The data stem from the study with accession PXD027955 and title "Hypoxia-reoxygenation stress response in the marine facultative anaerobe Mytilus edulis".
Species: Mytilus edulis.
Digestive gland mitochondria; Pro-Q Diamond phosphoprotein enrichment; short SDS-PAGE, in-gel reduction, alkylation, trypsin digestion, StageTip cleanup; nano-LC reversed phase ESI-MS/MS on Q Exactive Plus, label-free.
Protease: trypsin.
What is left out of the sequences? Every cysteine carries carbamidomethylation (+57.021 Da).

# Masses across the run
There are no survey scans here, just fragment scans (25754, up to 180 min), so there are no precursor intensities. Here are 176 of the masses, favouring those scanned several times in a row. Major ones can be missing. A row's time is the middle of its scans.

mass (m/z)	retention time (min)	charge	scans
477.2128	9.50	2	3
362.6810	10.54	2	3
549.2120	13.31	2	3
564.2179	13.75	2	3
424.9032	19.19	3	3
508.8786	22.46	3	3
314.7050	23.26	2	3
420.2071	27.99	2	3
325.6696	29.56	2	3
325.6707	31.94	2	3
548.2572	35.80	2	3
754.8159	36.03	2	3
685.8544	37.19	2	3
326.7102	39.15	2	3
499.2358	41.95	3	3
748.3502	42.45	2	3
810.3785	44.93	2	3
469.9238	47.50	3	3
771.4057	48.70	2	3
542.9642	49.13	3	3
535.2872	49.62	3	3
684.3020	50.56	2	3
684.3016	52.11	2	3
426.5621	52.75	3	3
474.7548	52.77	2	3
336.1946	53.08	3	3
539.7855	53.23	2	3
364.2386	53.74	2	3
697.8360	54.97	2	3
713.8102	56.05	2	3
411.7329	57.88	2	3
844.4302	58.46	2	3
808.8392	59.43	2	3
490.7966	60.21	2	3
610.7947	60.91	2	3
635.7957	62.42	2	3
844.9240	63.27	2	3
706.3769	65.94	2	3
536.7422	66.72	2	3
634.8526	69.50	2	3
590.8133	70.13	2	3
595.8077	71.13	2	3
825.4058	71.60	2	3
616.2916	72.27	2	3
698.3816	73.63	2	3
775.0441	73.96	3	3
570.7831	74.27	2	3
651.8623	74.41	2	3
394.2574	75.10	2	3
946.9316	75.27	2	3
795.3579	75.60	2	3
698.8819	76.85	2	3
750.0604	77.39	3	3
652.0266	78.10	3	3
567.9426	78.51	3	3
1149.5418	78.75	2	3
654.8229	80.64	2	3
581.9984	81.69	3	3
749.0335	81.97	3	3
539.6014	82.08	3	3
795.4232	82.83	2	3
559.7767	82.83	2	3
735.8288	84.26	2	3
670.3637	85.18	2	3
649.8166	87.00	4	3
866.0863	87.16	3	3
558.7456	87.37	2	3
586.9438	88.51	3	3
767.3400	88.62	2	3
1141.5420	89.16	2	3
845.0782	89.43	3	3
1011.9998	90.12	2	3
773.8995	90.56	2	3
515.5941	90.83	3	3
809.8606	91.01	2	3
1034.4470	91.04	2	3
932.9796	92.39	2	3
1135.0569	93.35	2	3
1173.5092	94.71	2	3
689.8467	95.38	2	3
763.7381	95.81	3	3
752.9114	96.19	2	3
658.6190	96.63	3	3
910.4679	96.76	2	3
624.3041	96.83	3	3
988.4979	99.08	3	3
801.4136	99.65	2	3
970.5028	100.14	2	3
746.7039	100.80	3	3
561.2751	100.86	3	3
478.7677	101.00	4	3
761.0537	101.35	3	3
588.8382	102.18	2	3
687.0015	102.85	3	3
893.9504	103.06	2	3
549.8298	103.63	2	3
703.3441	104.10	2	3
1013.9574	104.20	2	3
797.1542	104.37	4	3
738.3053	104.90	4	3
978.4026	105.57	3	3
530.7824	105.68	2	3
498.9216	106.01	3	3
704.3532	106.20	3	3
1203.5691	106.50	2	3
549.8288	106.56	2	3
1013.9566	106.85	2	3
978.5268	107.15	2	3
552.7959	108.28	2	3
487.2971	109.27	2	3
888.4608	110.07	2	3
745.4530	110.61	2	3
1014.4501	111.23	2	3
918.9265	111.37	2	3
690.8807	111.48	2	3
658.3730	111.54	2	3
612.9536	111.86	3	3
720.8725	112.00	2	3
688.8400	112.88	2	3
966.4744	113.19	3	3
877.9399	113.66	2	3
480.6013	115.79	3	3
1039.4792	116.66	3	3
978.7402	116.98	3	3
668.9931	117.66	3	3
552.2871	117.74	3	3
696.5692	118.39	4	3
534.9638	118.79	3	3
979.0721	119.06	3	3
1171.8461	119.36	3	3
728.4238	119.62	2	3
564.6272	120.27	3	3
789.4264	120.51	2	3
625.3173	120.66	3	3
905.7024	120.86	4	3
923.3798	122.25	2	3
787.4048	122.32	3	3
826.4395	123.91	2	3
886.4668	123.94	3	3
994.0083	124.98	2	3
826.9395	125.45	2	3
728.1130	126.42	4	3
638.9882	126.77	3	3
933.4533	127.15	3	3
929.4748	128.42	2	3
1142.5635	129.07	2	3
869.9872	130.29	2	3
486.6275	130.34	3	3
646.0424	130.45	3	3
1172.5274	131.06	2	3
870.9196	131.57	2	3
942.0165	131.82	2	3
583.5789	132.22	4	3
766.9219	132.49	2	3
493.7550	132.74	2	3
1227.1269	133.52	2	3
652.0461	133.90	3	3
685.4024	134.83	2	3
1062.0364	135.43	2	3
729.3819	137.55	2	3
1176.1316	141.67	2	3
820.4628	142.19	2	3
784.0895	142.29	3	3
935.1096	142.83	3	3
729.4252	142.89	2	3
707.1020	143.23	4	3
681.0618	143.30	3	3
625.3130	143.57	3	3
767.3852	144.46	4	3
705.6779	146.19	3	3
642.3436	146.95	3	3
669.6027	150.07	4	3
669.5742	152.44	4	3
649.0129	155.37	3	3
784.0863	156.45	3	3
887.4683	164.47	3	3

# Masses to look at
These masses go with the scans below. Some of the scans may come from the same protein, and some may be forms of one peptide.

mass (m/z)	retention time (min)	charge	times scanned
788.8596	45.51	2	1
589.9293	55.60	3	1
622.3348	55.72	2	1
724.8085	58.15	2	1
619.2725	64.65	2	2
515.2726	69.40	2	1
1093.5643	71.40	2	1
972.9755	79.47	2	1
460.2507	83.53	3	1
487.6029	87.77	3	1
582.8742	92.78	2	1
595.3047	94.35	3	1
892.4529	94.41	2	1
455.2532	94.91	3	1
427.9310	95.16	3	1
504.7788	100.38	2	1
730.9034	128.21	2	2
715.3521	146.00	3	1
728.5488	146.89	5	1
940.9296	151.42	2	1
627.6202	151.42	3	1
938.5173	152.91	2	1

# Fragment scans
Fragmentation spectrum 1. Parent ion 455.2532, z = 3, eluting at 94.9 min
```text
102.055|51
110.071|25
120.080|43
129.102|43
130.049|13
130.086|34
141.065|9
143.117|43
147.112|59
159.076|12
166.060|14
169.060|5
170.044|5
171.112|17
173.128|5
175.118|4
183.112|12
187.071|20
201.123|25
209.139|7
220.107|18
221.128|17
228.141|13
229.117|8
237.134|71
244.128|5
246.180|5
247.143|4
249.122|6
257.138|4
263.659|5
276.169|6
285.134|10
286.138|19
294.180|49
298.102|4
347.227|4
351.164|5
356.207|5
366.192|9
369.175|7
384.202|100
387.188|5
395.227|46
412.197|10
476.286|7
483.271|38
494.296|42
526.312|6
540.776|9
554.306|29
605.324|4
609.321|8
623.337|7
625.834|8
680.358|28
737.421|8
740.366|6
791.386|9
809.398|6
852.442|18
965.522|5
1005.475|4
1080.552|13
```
Peaks accounted for: 147.112 = y1 | 246.180 = y2 | 347.227 = y3 | 494.296 = y4 | 609.321 = y5 | 737.421 = y6 | 852.442 = y7 | 965.522 = y8 | 483.271 = y8++ | 1080.552 = y9 | 540.776 = y9++ | 625.834 = y11++ | 171.112 = b2 | 129.102 = y1-H2O | 130.086 = y1-NH3 | 476.286 = y4-H2O | 143.117 = a2 | 286.138 = int. GID | 120.080 = imm. F
Ranking:
1) LGIDLDKDFTVK [confident]

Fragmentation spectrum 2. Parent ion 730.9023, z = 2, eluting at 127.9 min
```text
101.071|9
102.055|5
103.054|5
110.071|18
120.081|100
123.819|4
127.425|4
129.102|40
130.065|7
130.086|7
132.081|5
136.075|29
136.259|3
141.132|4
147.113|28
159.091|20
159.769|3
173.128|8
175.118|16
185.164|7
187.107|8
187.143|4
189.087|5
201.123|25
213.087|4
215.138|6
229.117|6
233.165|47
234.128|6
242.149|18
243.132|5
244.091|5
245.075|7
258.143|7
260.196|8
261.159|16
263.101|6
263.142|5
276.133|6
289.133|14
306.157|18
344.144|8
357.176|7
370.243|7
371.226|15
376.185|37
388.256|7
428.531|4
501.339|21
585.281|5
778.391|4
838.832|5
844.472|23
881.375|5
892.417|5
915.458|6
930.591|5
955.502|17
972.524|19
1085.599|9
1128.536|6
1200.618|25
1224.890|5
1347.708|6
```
Peaks accounted for: 147.113 = y1 | 260.196 = y2 | 388.256 = y3 | 501.339 = y4 | 844.472 = y7 | 972.524 = y8 | 1347.708 = y11 | 261.159 = b2 | 376.185 = b3 | 129.102 = y1-H2O | 130.086 = y1-NH3 | 370.243 = y3-H2O | 371.226 = y3-NH3 | 955.502 = y8-NH3 | 233.165 = a2 | 201.123 = int. DL-CO | 229.117 = int. DL | 242.149 = int. LQ | 244.091 = int. QD | 245.075 = int. DE | 263.101 = int. FD | 344.144 = int. DEV | 357.176 = int. DLQ | 101.071 = imm. Q | 102.055 = imm. E | 120.081 = imm. F
Ranking:
1) IFDLQDEVLQLK [confident]

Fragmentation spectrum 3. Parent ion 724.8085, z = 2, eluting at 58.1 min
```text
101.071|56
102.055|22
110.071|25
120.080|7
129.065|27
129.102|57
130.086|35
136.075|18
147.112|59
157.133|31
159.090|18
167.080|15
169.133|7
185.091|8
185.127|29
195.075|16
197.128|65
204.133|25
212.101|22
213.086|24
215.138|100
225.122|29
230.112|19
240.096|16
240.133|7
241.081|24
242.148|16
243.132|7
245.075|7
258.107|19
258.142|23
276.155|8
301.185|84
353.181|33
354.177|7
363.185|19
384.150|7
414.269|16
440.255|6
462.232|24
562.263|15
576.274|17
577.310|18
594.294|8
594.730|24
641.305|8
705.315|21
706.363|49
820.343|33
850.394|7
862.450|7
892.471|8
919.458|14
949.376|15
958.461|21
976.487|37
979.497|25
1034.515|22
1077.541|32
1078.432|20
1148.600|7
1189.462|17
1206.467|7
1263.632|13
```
Peaks accounted for: 147.112 = y1 | 276.155 = y2 | 462.232 = y3 | 576.274 = y4 | 705.315 = y5 | 820.343 = y6 | 949.376 = y7 | 1078.432 = y8 | 243.132 = b2 | 129.102 = y1-H2O | 130.086 = y1-NH3 | 258.142 = y2-H2O | 1189.462 = y9-NH3 | 225.122 = b2-H2O | 353.181 = b3-H2O | 102.055 = a1 | 215.138 = a2 | 101.071 = imm. Q | 159.090 = imm. W
Ranking:
1) EIQEEDENWEK [confident]
Probably co-isolated: EIQTGGGVETLSEK (2+, m/z 724.36): 363.185 = y3 | 862.450 = y8 | 976.487 = y10 | 1077.541 = y11

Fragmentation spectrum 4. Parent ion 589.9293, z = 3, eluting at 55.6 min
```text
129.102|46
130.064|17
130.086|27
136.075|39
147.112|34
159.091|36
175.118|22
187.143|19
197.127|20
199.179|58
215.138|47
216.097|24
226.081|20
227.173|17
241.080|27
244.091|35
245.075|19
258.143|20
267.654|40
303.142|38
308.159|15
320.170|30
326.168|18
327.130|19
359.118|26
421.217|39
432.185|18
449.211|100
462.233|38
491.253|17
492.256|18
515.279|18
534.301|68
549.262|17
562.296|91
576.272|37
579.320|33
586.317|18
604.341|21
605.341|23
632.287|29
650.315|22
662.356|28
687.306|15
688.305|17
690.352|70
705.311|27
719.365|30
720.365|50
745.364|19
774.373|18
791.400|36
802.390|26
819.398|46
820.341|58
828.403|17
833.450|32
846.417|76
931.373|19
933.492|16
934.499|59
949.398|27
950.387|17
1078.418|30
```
Relative to scan 3, the neutral mass is about 319.16 Da heavier. The peaks in common include scan 3's y1, y3, y4, y5, y6 and y8. Shifted by that mass: that scan's b2 to 562.296 (b4 here).
Peaks accounted for: 147.112 = y1 | 462.233 = y3 | 576.272 = y4 | 705.311 = y5 | 820.341 = y6 | 1078.418 = y8 | 320.170 = b2 | 449.211 = b3 | 562.296 = b4 | 690.352 = b5 | 819.398 = b6 | 129.102 = y1-H2O | 130.086 = y1-NH3 | 258.143 = y2-H2O | 687.306 = y5-H2O | 931.373 = y7-H2O | 303.142 = b2-NH3 | 432.185 = b3-NH3 | 421.217 = a3 | 534.301 = a4 | 662.356 = a5 | 791.400 = a6 | 216.097 = int. EN-CO | 226.081 = int. EN-H2O | 244.091 = int. EN | 245.075 = int. ED | 359.118 = int. DEN | 136.075 = imm. Y | 159.091 = imm. W
Ranking:
1) YREIQEEDENWEK [confident]

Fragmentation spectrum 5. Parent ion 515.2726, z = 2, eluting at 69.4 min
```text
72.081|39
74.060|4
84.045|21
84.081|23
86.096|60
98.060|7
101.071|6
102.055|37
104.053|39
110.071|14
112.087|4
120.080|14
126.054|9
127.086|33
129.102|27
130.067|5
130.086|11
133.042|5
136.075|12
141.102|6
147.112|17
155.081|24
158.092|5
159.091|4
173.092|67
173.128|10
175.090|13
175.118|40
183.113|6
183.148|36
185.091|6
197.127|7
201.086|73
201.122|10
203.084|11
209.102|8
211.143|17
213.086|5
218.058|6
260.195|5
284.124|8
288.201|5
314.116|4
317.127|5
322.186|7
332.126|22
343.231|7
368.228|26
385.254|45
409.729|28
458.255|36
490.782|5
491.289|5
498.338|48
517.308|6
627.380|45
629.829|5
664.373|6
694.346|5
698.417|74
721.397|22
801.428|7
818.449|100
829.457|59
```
Peaks accounted for: 175.118 = y1 | 288.201 = y2 | 385.254 = y3 | 498.338 = y4 | 627.380 = y5 | 698.417 = y6 | 829.457 = y7 | 201.086 = b2 | 332.126 = b3 | 158.092 = y1-NH3 | 368.228 = y3-NH3 | 314.116 = b3-H2O | 173.092 = a2 | 175.090 = int. MA-CO | 183.148 = int. IP-CO | 203.084 = int. MA | 211.143 = int. IP | 84.045 = imm. E-H2O | 86.096 = imm. L/I | 102.055 = imm. E | 104.053 = imm. M | 112.087 = imm. R-NH3
Ranking:
1) AEMAEIPLR [confident]

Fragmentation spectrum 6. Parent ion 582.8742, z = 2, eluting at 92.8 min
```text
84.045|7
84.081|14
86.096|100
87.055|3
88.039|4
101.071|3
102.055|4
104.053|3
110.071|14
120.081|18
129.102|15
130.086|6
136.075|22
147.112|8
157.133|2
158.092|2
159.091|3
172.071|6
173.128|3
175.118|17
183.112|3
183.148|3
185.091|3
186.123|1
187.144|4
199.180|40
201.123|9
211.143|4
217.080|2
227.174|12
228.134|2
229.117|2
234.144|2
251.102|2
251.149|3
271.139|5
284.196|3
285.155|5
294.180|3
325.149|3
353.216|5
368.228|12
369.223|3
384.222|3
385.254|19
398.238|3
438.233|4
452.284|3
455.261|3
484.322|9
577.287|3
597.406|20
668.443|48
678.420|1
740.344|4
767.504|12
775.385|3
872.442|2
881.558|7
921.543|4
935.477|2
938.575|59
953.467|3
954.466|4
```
Peaks accounted for: 175.118 = y1 | 385.254 = y3 | 484.322 = y4 | 597.406 = y5 | 668.443 = y6 | 767.504 = y7 | 881.558 = y8 | 938.575 = y9 | 227.174 = b2 | 284.196 = b3 | 398.238 = b4 | 158.092 = y1-NH3 | 368.228 = y3-NH3 | 921.543 = y9-NH3 | 199.180 = a2 | 172.071 = int. GN | 183.148 = int. PL-CO | 211.143 = int. PL | 271.139 = int. GNV | 285.155 = int. IGN | 384.222 = int. IGNV | 86.096 = imm. L/I | 87.055 = imm. N
Ranking:
1) LIGNVALVPLR [confident]

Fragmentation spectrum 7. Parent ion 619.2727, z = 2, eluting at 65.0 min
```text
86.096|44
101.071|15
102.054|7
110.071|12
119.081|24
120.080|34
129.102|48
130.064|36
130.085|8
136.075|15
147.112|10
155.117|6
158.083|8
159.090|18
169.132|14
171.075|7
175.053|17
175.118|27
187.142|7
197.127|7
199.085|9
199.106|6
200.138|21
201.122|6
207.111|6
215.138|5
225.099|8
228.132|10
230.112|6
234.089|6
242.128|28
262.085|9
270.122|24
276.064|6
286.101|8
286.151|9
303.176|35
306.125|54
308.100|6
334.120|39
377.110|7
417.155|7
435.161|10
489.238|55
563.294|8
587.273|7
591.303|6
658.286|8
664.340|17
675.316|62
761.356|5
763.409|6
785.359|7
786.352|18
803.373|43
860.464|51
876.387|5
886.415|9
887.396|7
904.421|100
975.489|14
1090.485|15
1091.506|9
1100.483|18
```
Peaks accounted for: 175.118 = y1 | 303.176 = y2 | 489.238 = y4 | 675.316 = y5 | 803.373 = y6 | 904.421 = y7 | 334.120 = b2 | 286.151 = y2-NH3 | 658.286 = y5-NH3 | 785.359 = y6-H2O | 786.352 = y6-NH3 | 886.415 = y7-H2O | 887.396 = y7-NH3 | 270.122 = b2-CH4SO | 417.155 = b3-H2O | 306.125 = a2 | 587.273 = prec-CH4SO++ | 230.112 = int. TQ | 101.071 = imm. Q | 102.054 = imm. E | 159.090 = imm. W
Ranking:
1) M(+15.99)WTQWGEQR [confident]

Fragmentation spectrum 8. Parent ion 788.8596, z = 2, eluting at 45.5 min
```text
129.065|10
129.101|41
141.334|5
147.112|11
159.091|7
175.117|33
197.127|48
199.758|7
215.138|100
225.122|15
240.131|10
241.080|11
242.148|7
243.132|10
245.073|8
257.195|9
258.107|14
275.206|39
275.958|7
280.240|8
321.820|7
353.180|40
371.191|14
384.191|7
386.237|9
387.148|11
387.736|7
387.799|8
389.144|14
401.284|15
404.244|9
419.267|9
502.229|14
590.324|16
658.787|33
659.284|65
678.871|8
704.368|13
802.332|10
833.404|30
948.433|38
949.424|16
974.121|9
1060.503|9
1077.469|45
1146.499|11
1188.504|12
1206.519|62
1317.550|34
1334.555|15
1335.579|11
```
Against scan 3, the neutral mass is about 128.10 Da heavier. Shared peaks include that scan's b2 and y1. Moved by the same mass: scan 3's y3 to 590.324 (y4 here), y4 to 704.368 (y5 here), y5 to 833.404 (y6 here), y6 to 948.433 (y7 here), y7 to 1077.469 (y8 here).
Peaks accounted for: 147.112 = y1 | 275.206 = y2 | 404.244 = y3 | 590.324 = y4 | 704.368 = y5 | 833.404 = y6 | 948.433 = y7 | 1077.469 = y8 | 1206.519 = y9 | 243.132 = b2 | 371.191 = b3 | 129.101 = y1-H2O | 257.195 = y2-H2O | 386.237 = y3-H2O | 1188.504 = y9-H2O | 1317.550 = y10-NH3 | 658.787 = y10-H2O++ | 659.284 = y10-NH3++ | 225.122 = b2-H2O | 353.180 = b3-H2O | 215.138 = a2 | 242.148 = int. IQ | 245.073 = int. ED | 258.107 = int. QE | 387.148 = int. QEE | 159.091 = imm. W
Ranking:
1) EIQEEDENWEKK [confident]

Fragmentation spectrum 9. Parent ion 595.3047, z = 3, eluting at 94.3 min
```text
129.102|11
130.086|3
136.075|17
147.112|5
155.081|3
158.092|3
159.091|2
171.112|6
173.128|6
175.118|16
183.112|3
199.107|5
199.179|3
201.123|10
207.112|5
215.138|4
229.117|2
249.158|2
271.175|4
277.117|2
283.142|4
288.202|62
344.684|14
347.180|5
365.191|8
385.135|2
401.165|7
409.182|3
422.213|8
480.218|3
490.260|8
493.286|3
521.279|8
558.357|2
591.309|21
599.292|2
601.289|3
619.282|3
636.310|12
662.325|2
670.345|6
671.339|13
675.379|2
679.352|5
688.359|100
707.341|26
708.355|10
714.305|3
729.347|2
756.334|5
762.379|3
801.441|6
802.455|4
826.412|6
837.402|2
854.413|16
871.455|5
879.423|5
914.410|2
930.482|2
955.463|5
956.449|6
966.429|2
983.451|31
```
Peaks accounted for: 175.118 = y1 | 288.202 = y2 | 490.260 = y4 | 591.309 = y5 | 688.359 = y6 | 344.684 = y6++ | 801.441 = y7 | 930.482 = y8 | 365.191 = b3 | 422.213 = b4 | 521.279 = b5 | 636.310 = b6 | 707.341 = b7 | 854.413 = b8 | 983.451 = b9 | 158.092 = y1-NH3 | 271.175 = y2-NH3 | 670.345 = y6-H2O | 671.339 = y6-NH3 | 826.412 = y15-H2O++ | 347.180 = b3-H2O | 619.282 = b6-NH3 | 966.429 = b9-NH3 | 493.286 = a5 | 679.352 = a7 | 955.463 = a9 | 171.112 = int. PT-CO | 199.107 = int. PT | 201.123 = int. DL-CO | 229.117 = int. DL | 277.117 = int. FE | 401.165 = int. PTSD | 409.182 = int. HGVD
Ranking:
1) NLHGVDAFEIPTSDLR [confident]

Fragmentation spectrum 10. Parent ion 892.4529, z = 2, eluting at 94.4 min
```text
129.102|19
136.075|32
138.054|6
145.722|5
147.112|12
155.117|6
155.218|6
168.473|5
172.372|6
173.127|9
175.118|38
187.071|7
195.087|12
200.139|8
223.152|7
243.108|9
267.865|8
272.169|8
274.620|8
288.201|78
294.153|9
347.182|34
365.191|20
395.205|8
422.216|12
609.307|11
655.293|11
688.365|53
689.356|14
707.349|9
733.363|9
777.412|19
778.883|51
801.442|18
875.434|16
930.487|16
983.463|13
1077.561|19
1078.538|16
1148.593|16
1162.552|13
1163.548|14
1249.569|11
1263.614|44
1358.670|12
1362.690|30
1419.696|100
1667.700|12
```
The same neutral mass as scan 9, at another charge and at about the same time. Recurring here: scan 9's b4, b7, b9, y1, y2, y6, y7 and y8.
Peaks accounted for: 175.118 = y1 | 288.201 = y2 | 688.365 = y6 | 801.442 = y7 | 930.487 = y8 | 1077.561 = y9 | 1148.593 = y10 | 1263.614 = y11 | 1362.690 = y12 | 1419.696 = y13 | 778.883 = y14++ | 365.191 = b3 | 422.216 = b4 | 707.349 = b7 | 983.463 = b9 | 347.182 = b3-H2O | 1078.538 = b10-H2O | 200.139 = a2 | 187.071 = int. DA | 195.087 = int. HG | 294.153 = int. HGV
Ranking:
1) NLHGVDAFEIPTSDLR [confident]

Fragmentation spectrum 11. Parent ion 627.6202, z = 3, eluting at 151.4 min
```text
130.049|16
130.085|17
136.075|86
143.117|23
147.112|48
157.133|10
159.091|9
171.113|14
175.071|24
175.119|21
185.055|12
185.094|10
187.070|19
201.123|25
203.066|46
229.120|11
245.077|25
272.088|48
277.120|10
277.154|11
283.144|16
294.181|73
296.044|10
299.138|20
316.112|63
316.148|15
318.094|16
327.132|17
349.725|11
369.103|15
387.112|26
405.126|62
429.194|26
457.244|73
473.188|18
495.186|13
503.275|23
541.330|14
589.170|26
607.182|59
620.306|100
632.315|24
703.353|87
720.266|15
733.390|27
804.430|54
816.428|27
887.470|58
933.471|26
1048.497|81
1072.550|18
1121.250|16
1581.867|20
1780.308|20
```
Peaks accounted for: 147.112 = y1 | 294.181 = y2 | 457.244 = y3 | 620.306 = y4 | 733.390 = y5 | 804.430 = y6 | 933.471 = y7 | 1048.497 = y8 | 203.066 = b2 | 405.126 = b4 | 607.182 = b6 | 720.266 = b7 | 130.085 = y1-NH3 | 277.154 = y2-NH3 | 185.055 = b2-H2O | 272.088 = b3-H2O | 387.112 = b4-H2O | 589.170 = b6-H2O | 175.071 = a2 | 201.123 = int. DI-CO | 229.120 = int. DI | 245.077 = int. DE | 299.138 = int. YY-CO | 316.112 = int. DEA | 316.148 = int. SDI | 318.094 = int. DSD | 327.132 = int. YY | 429.194 = int. IDEA | 136.075 = imm. Y
Ranking:
1) DSSDSDIIDEAIYYFK [confident]

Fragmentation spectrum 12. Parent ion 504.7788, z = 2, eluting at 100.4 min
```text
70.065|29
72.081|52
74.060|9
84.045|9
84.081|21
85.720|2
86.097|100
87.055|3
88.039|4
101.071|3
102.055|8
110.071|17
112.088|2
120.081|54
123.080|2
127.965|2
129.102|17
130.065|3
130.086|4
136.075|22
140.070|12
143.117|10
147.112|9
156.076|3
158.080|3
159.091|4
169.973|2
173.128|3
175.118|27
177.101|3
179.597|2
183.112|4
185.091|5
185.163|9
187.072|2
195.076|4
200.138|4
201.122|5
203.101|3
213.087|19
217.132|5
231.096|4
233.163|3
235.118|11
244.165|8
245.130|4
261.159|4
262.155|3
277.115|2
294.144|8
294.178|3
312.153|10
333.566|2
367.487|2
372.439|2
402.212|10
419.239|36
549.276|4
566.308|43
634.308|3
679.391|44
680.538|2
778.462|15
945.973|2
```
Peaks accounted for: 175.118 = y1 | 419.239 = y3 | 566.308 = y4 | 679.391 = y5 | 778.462 = y6 | 231.096 = b2 | 402.212 = y3-NH3 | 549.276 = y4-NH3 | 213.087 = b2-H2O | 312.153 = b3-H2O | 102.055 = a1 | 203.101 = a2 | 173.128 = int. TV-CO | 183.112 = int. TV-H2O | 201.122 = int. TV | 217.132 = int. FP-CO | 233.163 = int. IF-CO | 245.130 = int. FP | 261.159 = int. IF | 70.065 = imm. P | 72.081 = imm. V | 74.060 = imm. T | 84.045 = imm. E-H2O | 86.097 = imm. L/I | 112.088 = imm. R-NH3 | 120.081 = imm. F
Ranking:
1) ETVIFPFR [confident]

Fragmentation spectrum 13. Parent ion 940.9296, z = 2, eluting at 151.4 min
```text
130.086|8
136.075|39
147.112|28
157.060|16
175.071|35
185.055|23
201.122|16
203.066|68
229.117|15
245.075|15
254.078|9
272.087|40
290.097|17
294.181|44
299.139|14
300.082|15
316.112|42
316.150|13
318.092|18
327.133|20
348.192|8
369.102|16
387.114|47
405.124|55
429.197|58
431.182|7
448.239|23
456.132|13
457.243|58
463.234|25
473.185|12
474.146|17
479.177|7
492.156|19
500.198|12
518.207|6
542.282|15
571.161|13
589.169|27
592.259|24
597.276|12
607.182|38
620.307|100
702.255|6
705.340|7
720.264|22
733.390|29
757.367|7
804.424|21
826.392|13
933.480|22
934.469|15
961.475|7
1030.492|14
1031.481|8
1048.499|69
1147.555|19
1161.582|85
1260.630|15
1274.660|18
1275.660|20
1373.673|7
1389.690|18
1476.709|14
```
The same neutral mass as scan 11, in a different charge state and at about the same time. The peaks in common include scan 11's b7, y1, y2, y3, y4, y5, y6 and y8.
Peaks accounted for: 147.112 = y1 | 294.181 = y2 | 457.243 = y3 | 620.307 = y4 | 733.390 = y5 | 804.424 = y6 | 1048.499 = y8 | 1161.582 = y9 | 1274.660 = y10 | 1389.690 = y11 | 1476.709 = y12 | 203.066 = b2 | 290.097 = b3 | 405.124 = b4 | 492.156 = b5 | 607.182 = b6 | 720.264 = b7 | 130.086 = y1-NH3 | 1030.492 = y8-H2O | 185.055 = b2-H2O | 272.087 = b3-H2O | 387.114 = b4-H2O | 474.146 = b5-H2O | 589.169 = b6-H2O | 702.255 = b7-H2O | 175.071 = a2 | 201.122 = int. DI-CO | 229.117 = int. DI | 245.075 = int. DE | 299.139 = int. YY-CO | 300.082 = int. DSD-H2O | 316.112 = int. DEA | 316.150 = int. SDI | 318.092 = int. DSD | 327.133 = int. YY | 348.192 = int. AIY | 429.197 = int. IDEA | 136.075 = imm. Y | 1275.660 = y10 iso1
Ranking:
1) DSSDSDIIDEAIYYFK [confident]

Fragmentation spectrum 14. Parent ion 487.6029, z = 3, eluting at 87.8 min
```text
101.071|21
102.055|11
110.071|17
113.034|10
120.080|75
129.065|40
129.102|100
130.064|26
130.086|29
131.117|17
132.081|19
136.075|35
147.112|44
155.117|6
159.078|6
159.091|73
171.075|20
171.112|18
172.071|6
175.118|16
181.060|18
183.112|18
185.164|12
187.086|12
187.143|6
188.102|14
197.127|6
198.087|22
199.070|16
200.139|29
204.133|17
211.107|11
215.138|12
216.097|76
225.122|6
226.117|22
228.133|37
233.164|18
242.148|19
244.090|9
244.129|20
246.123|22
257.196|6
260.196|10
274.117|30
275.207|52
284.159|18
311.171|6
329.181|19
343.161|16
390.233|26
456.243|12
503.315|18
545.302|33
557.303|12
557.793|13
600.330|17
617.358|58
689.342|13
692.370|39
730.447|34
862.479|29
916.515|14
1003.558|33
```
Peaks accounted for: 147.112 = y1 | 275.207 = y2 | 390.233 = y3 | 503.315 = y4 | 617.358 = y5 | 730.447 = y6 | 916.515 = y7 | 1003.558 = y8 | 216.097 = b2 | 329.181 = b3 | 129.102 = y1-H2O | 130.086 = y1-NH3 | 257.196 = y2-H2O | 600.330 = y5-NH3 | 557.303 = y9-H2O++ | 557.793 = y9-NH3++ | 198.087 = b2-H2O | 199.070 = b2-NH3 | 311.171 = b3-H2O | 188.102 = a2 | 343.161 = int. NLD | 456.243 = int. LNLD | 101.071 = imm. Q | 159.091 = imm. W
Ranking:
1) TNLQSWLNLDKK at M+1 [confident]

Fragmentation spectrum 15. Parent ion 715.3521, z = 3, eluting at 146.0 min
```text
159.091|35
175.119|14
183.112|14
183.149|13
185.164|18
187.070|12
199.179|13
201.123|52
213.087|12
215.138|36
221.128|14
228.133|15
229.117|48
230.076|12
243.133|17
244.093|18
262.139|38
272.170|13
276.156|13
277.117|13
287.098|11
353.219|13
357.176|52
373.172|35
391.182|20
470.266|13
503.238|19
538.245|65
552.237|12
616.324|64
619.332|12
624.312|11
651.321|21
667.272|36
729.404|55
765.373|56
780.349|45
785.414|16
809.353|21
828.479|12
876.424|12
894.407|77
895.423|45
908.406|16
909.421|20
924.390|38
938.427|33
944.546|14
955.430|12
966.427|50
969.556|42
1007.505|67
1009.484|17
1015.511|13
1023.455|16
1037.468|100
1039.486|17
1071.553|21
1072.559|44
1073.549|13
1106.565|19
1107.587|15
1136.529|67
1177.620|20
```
Peaks accounted for: 262.139 = y2 | 391.182 = y3 | 538.245 = y4 | 765.373 = y6 | 894.407 = y7 | 1007.505 = y8 | 1106.565 = y9 | 1177.620 = y10 | 229.117 = b2 | 651.321 = b6 | 780.349 = b7 | 966.427 = b8 | 1037.468 = b9 | 1136.529 = b10 | 373.172 = y3-H2O | 876.424 = y7-H2O | 201.123 = a2 | 938.427 = a8 | 187.070 = int. EG | 215.138 = int. IE-CO | 228.133 = int. NL | 243.133 = int. IE | 244.093 = int. EN | 277.117 = int. FE | 357.176 = int. IEN | 159.091 = imm. W
Ranking:
1) IDVEGHEWAVIENLFEDK at M+1 [confident]

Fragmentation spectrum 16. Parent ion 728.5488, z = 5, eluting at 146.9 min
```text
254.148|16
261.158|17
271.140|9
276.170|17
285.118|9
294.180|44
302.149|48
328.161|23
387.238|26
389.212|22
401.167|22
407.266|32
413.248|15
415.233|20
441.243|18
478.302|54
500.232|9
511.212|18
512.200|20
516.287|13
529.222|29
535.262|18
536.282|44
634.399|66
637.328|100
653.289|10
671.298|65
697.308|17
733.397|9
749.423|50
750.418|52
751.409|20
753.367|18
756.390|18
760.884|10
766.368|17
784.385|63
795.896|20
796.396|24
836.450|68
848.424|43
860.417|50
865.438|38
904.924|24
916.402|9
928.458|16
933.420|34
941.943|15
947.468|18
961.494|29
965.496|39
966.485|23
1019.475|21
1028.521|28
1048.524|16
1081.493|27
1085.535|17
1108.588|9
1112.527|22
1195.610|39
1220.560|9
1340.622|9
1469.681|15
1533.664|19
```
Peaks accounted for: none made
Ranking: no reliable match

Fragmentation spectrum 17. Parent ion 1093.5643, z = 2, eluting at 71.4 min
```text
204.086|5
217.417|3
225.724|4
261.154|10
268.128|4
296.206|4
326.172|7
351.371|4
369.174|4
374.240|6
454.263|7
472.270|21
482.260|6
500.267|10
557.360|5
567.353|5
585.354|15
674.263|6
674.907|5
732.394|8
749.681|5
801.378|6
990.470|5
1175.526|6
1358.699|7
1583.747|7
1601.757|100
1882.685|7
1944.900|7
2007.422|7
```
Peaks accounted for: 261.154 = y2 | 374.240 = y3 | 732.394 = y6 | 990.470 = y8 | 1175.526 = y10 | 1601.757 = y14 | 801.378 = y14++ | 1944.900 = y17 | 472.270 = b4 | 585.354 = b5 | 1583.747 = y14-H2O | 454.263 = b4-H2O | 567.353 = b5-H2O | 557.360 = a5
Ranking:
1) IKETLPSLEANEETEQINK [fairly confident]

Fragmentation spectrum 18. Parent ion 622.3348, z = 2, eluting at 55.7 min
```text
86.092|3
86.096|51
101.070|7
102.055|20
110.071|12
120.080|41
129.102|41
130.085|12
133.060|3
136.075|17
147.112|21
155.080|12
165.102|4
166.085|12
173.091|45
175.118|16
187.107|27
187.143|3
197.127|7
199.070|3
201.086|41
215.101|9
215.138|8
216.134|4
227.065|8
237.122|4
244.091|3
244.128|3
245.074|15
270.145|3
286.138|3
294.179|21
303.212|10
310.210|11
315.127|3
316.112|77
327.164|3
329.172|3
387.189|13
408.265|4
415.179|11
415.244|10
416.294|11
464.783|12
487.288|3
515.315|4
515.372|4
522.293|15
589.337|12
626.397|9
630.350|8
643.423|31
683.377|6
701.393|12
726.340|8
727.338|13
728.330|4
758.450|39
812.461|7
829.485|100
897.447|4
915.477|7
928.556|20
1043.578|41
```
Peaks accounted for: 147.112 = y1 | 303.212 = y2 | 416.294 = y3 | 643.423 = y5 | 758.450 = y6 | 829.485 = y7 | 415.244 = y7++ | 928.556 = y8 | 464.783 = y8++ | 1043.578 = y9 | 522.293 = y9++ | 201.086 = b2 | 316.112 = b3 | 415.179 = b4 | 129.102 = y1-H2O | 130.085 = y1-NH3 | 626.397 = y5-NH3 | 812.461 = y7-NH3 | 173.091 = a2 | 387.189 = a4 | 187.107 = int. DV-CO | 215.101 = int. DV | 227.065 = int. ED-H2O | 244.091 = int. DQ | 245.074 = int. ED | 286.138 = int. DVA | 315.127 = int. ADQ | 86.096 = imm. L/I | 101.070 = imm. Q | 102.055 = imm. E
Ranking:
1) AEDVADQVLRK [confident]

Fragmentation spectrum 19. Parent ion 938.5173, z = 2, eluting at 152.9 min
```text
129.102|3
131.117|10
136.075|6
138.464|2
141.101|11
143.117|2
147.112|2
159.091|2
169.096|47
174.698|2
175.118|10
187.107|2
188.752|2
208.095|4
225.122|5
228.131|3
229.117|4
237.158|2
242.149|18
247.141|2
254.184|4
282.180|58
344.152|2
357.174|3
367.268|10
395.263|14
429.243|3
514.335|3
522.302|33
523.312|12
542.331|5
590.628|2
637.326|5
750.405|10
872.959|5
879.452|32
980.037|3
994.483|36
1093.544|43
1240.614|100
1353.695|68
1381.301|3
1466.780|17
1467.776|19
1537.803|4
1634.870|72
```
Peaks accounted for: 175.118 = y1 | 522.302 = y4 | 637.326 = y5 | 750.405 = y6 | 879.452 = y7 | 994.483 = y8 | 1093.544 = y9 | 1240.614 = y10 | 1353.695 = y11 | 1466.780 = y12 | 1537.803 = y13 | 1634.870 = y14 | 242.149 = b2 | 872.959 = y15-H2O++ | 225.122 = b2-NH3 | 141.101 = int. PA-CO | 169.096 = int. PA | 229.117 = int. ID | 247.141 = int. FV | 282.180 = int. PAI | 395.263 = int. PAII | 542.331 = int. PAIIF | 1467.776 = y12 iso1
Ranking:
1) LQPAIIFVDEIDSFLR [confident]

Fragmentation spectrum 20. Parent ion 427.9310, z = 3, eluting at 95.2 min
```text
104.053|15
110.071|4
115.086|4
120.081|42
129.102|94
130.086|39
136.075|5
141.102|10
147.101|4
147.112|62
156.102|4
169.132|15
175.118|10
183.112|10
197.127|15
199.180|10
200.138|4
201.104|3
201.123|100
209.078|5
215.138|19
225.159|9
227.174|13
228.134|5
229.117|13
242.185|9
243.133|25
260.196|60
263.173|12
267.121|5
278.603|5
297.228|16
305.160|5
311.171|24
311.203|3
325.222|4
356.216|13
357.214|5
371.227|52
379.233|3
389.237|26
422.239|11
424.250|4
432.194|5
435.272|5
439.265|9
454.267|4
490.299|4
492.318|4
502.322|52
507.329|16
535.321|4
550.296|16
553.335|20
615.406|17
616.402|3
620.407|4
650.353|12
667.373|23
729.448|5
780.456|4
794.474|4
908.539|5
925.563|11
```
Peaks accounted for: 147.112 = y1 | 260.196 = y2 | 389.237 = y3 | 502.322 = y4 | 615.406 = y5 | 729.448 = y6 | 925.563 = y8 | 229.117 = b2 | 357.214 = b3 | 454.267 = b4 | 553.335 = b5 | 667.373 = b6 | 780.456 = b7 | 129.102 = y1-H2O | 130.086 = y1-NH3 | 242.185 = y2-H2O | 371.227 = y3-H2O | 908.539 = y8-NH3 | 535.321 = b5-H2O | 650.353 = b6-NH3 | 201.123 = a2 | 169.132 = int. PV-CO | 197.127 = int. PV | 199.180 = int. LL-CO | 200.138 = int. NL-CO | 215.138 = int. LE-CO | 227.174 = int. LL | 228.134 = int. NL | 243.133 = int. LE | 311.171 = int. PVN | 325.222 = int. KPV | 356.216 = int. LLE | 424.250 = int. PVNL | 439.265 = int. KPVN
Ranking:
1) DLKPVNLLEIK [confident]

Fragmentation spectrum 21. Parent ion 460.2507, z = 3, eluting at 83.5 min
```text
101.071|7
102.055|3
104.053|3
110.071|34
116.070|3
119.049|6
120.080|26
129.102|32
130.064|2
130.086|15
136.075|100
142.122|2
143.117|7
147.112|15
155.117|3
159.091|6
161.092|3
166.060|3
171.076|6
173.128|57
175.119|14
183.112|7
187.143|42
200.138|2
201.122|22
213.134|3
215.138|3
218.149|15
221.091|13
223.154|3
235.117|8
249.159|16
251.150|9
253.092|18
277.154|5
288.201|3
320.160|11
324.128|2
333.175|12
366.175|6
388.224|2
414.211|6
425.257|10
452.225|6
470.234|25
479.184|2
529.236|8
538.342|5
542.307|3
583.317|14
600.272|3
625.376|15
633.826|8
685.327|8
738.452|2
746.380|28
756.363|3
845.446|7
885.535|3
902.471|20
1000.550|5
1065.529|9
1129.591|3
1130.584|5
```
Peaks accounted for: 147.112 = y1 | 218.149 = y2 | 333.175 = y3 | 470.234 = y4 | 583.317 = y5 | 746.380 = y6 | 845.446 = y7 | 902.471 = y8 | 1065.529 = y9 | 201.122 = b2 | 129.102 = y1-H2O | 130.086 = y1-NH3 | 200.138 = y2-H2O | 452.225 = y4-H2O | 183.112 = b2-H2O | 173.128 = a2 | 221.091 = int. YG | 223.154 = int. LH-CO | 249.159 = int. LY-CO | 251.150 = int. LH | 253.092 = int. HD | 277.154 = int. LY | 320.160 = int. YGV | 324.128 = int. HDA | 366.175 = int. LHD | 414.211 = int. YLH | 529.236 = int. YLHD | 110.071 = imm. H | 136.075 = imm. Y
Ranking:
1) LSLYGVYLHDAK [confident]

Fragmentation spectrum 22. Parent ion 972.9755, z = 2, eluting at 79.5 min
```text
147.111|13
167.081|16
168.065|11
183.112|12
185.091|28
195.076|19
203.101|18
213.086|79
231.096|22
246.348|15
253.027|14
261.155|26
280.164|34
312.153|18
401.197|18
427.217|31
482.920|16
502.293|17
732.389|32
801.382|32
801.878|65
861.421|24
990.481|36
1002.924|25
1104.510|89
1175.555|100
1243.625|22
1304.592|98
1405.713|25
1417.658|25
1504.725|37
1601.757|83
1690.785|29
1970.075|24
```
Relative to scan 17, this peptide measures about 241.18 Da lighter. The peaks in common include that scan's y2, y6, y8, y14 and y14++. Shifted by that mass: that scan's b4 to 231.096 (b2 here).
Peaks accounted for: 147.111 = y1 | 261.155 = y2 | 502.293 = y4 | 732.389 = y6 | 861.421 = y7 | 990.481 = y8 | 1104.510 = y9 | 1175.555 = y10 | 1304.592 = y11 | 1417.658 = y12 | 1504.725 = y13 | 1601.757 = y14 | 801.382 = y14++ | 231.096 = b2 | 213.086 = b2-H2O | 203.101 = a2 | 167.081 = int. PS-H2O | 185.091 = int. PS | 427.217 = int. PSLE
Ranking:
1) ETLPSLEANEETEQINK [confident]

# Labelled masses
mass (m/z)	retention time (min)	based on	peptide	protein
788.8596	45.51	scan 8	EIQEEDENWEKK	Vacuolar protein sorting-associated protein 35 (A0A8S3QNE7)
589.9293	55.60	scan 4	YREIQEEDENWEK	Vacuolar protein sorting-associated protein 35 (A0A8S3QNE7)
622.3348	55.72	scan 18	AEDVADQVLRK	ERV29 (A0A8S3QGC0)
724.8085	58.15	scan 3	EIQEEDENWEK	Vacuolar protein sorting-associated protein 35 (A0A8S3QNE7)
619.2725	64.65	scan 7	M(+15.99)WTQWGEQR	ERV29 (A0A8S3QGC0)
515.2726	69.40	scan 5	AEMAEIPLR	Vacuolar protein sorting-associated protein 35 (A0A8S3QNE7)
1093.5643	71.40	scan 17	IKETLPSLEANEETEQINK	Vacuolar protein sorting-associated protein 35 (A0A8S3QNE7)
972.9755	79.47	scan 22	ETLPSLEANEETEQINK	Vacuolar protein sorting-associated protein 35 (A0A8S3QNE7)
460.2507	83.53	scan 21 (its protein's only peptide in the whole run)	LSLYGVYLHDAK	FERM domain-containing protein (A0A8S3VJT5) (rests on one peptide)
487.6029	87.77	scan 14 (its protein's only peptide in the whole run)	TNLQSWLNLDKK at M+1	FERM domain-containing protein (A0A8S3VJT5) (rests on one peptide)
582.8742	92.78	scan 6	LIGNVALVPLR	Actin-related protein 2/3 complex subunit 3 (A0A8S3U2H8)
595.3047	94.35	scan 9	NLHGVDAFEIPTSDLR	ATAD1 (A0A8S3QWH9)
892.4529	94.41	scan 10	NLHGVDAFEIPTSDLR	ATAD1 (A0A8S3QWH9)
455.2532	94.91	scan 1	LGIDLDKDFTVK	Failed axon connections homolog (A0A8S3TF18)
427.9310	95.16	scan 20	DLKPVNLLEIK	inositol-phosphate phosphatase (A0A8S3T057)
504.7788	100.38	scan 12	ETVIFPFR	ATAD1 (A0A8S3QWH9)
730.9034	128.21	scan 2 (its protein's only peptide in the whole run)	IFDLQDEVLQLK	EVI5 (A0A8S3U440) (rests on one peptide)
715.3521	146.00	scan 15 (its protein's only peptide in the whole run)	IDVEGHEWAVIENLFEDK at M+1	Methyltransferase domain-containing protein (A0A8S3T5Y3) (rests on one peptide)
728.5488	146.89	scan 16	no label	-
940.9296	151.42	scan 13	DSSDSDIIDEAIYYFK	Actin-related protein 2/3 complex subunit 3 (A0A8S3U2H8)
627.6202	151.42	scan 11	DSSDSDIIDEAIYYFK	Actin-related protein 2/3 complex subunit 3 (A0A8S3U2H8)
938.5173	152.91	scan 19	LQPAIIFVDEIDSFLR	ATAD1 (A0A8S3QWH9)

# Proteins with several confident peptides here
- Scans 3, 4, 5, 8, 17 and 22: 6 peptides of Vacuolar protein sorting-associated protein 35 (MEDL_10912, A0A8S3QNE7). These scans cover residues 547-560, 578-586 and 753-771 of its 799 residues.
- Scans 6, 11 and 13: 2 peptides of Actin-related protein 2/3 complex subunit 3 (MEDL_48743, A0A8S3U2H8). These scans cover residues 14-24 and 34-49 of its 177 residues.
- Scans 7 and 18: 2 peptides of ERV29 (MEDL_10644, A0A8S3QGC0). These scans cover residues 11-21 and 45-53 of its 270 residues.
- Scans 9, 10, 12 and 19: 3 peptides of ATAD1 (MEDL_15732, A0A8S3QWH9). These scans cover residues 168-175, 247-262 and 383-398 of its 429 residues.
- Scans 14 and 21: 2 peptides of FERM domain-containing protein (MEDL_69105, A0A8S3VJT5). These scans cover residues 150-161 and 286-297 of its 1503 residues.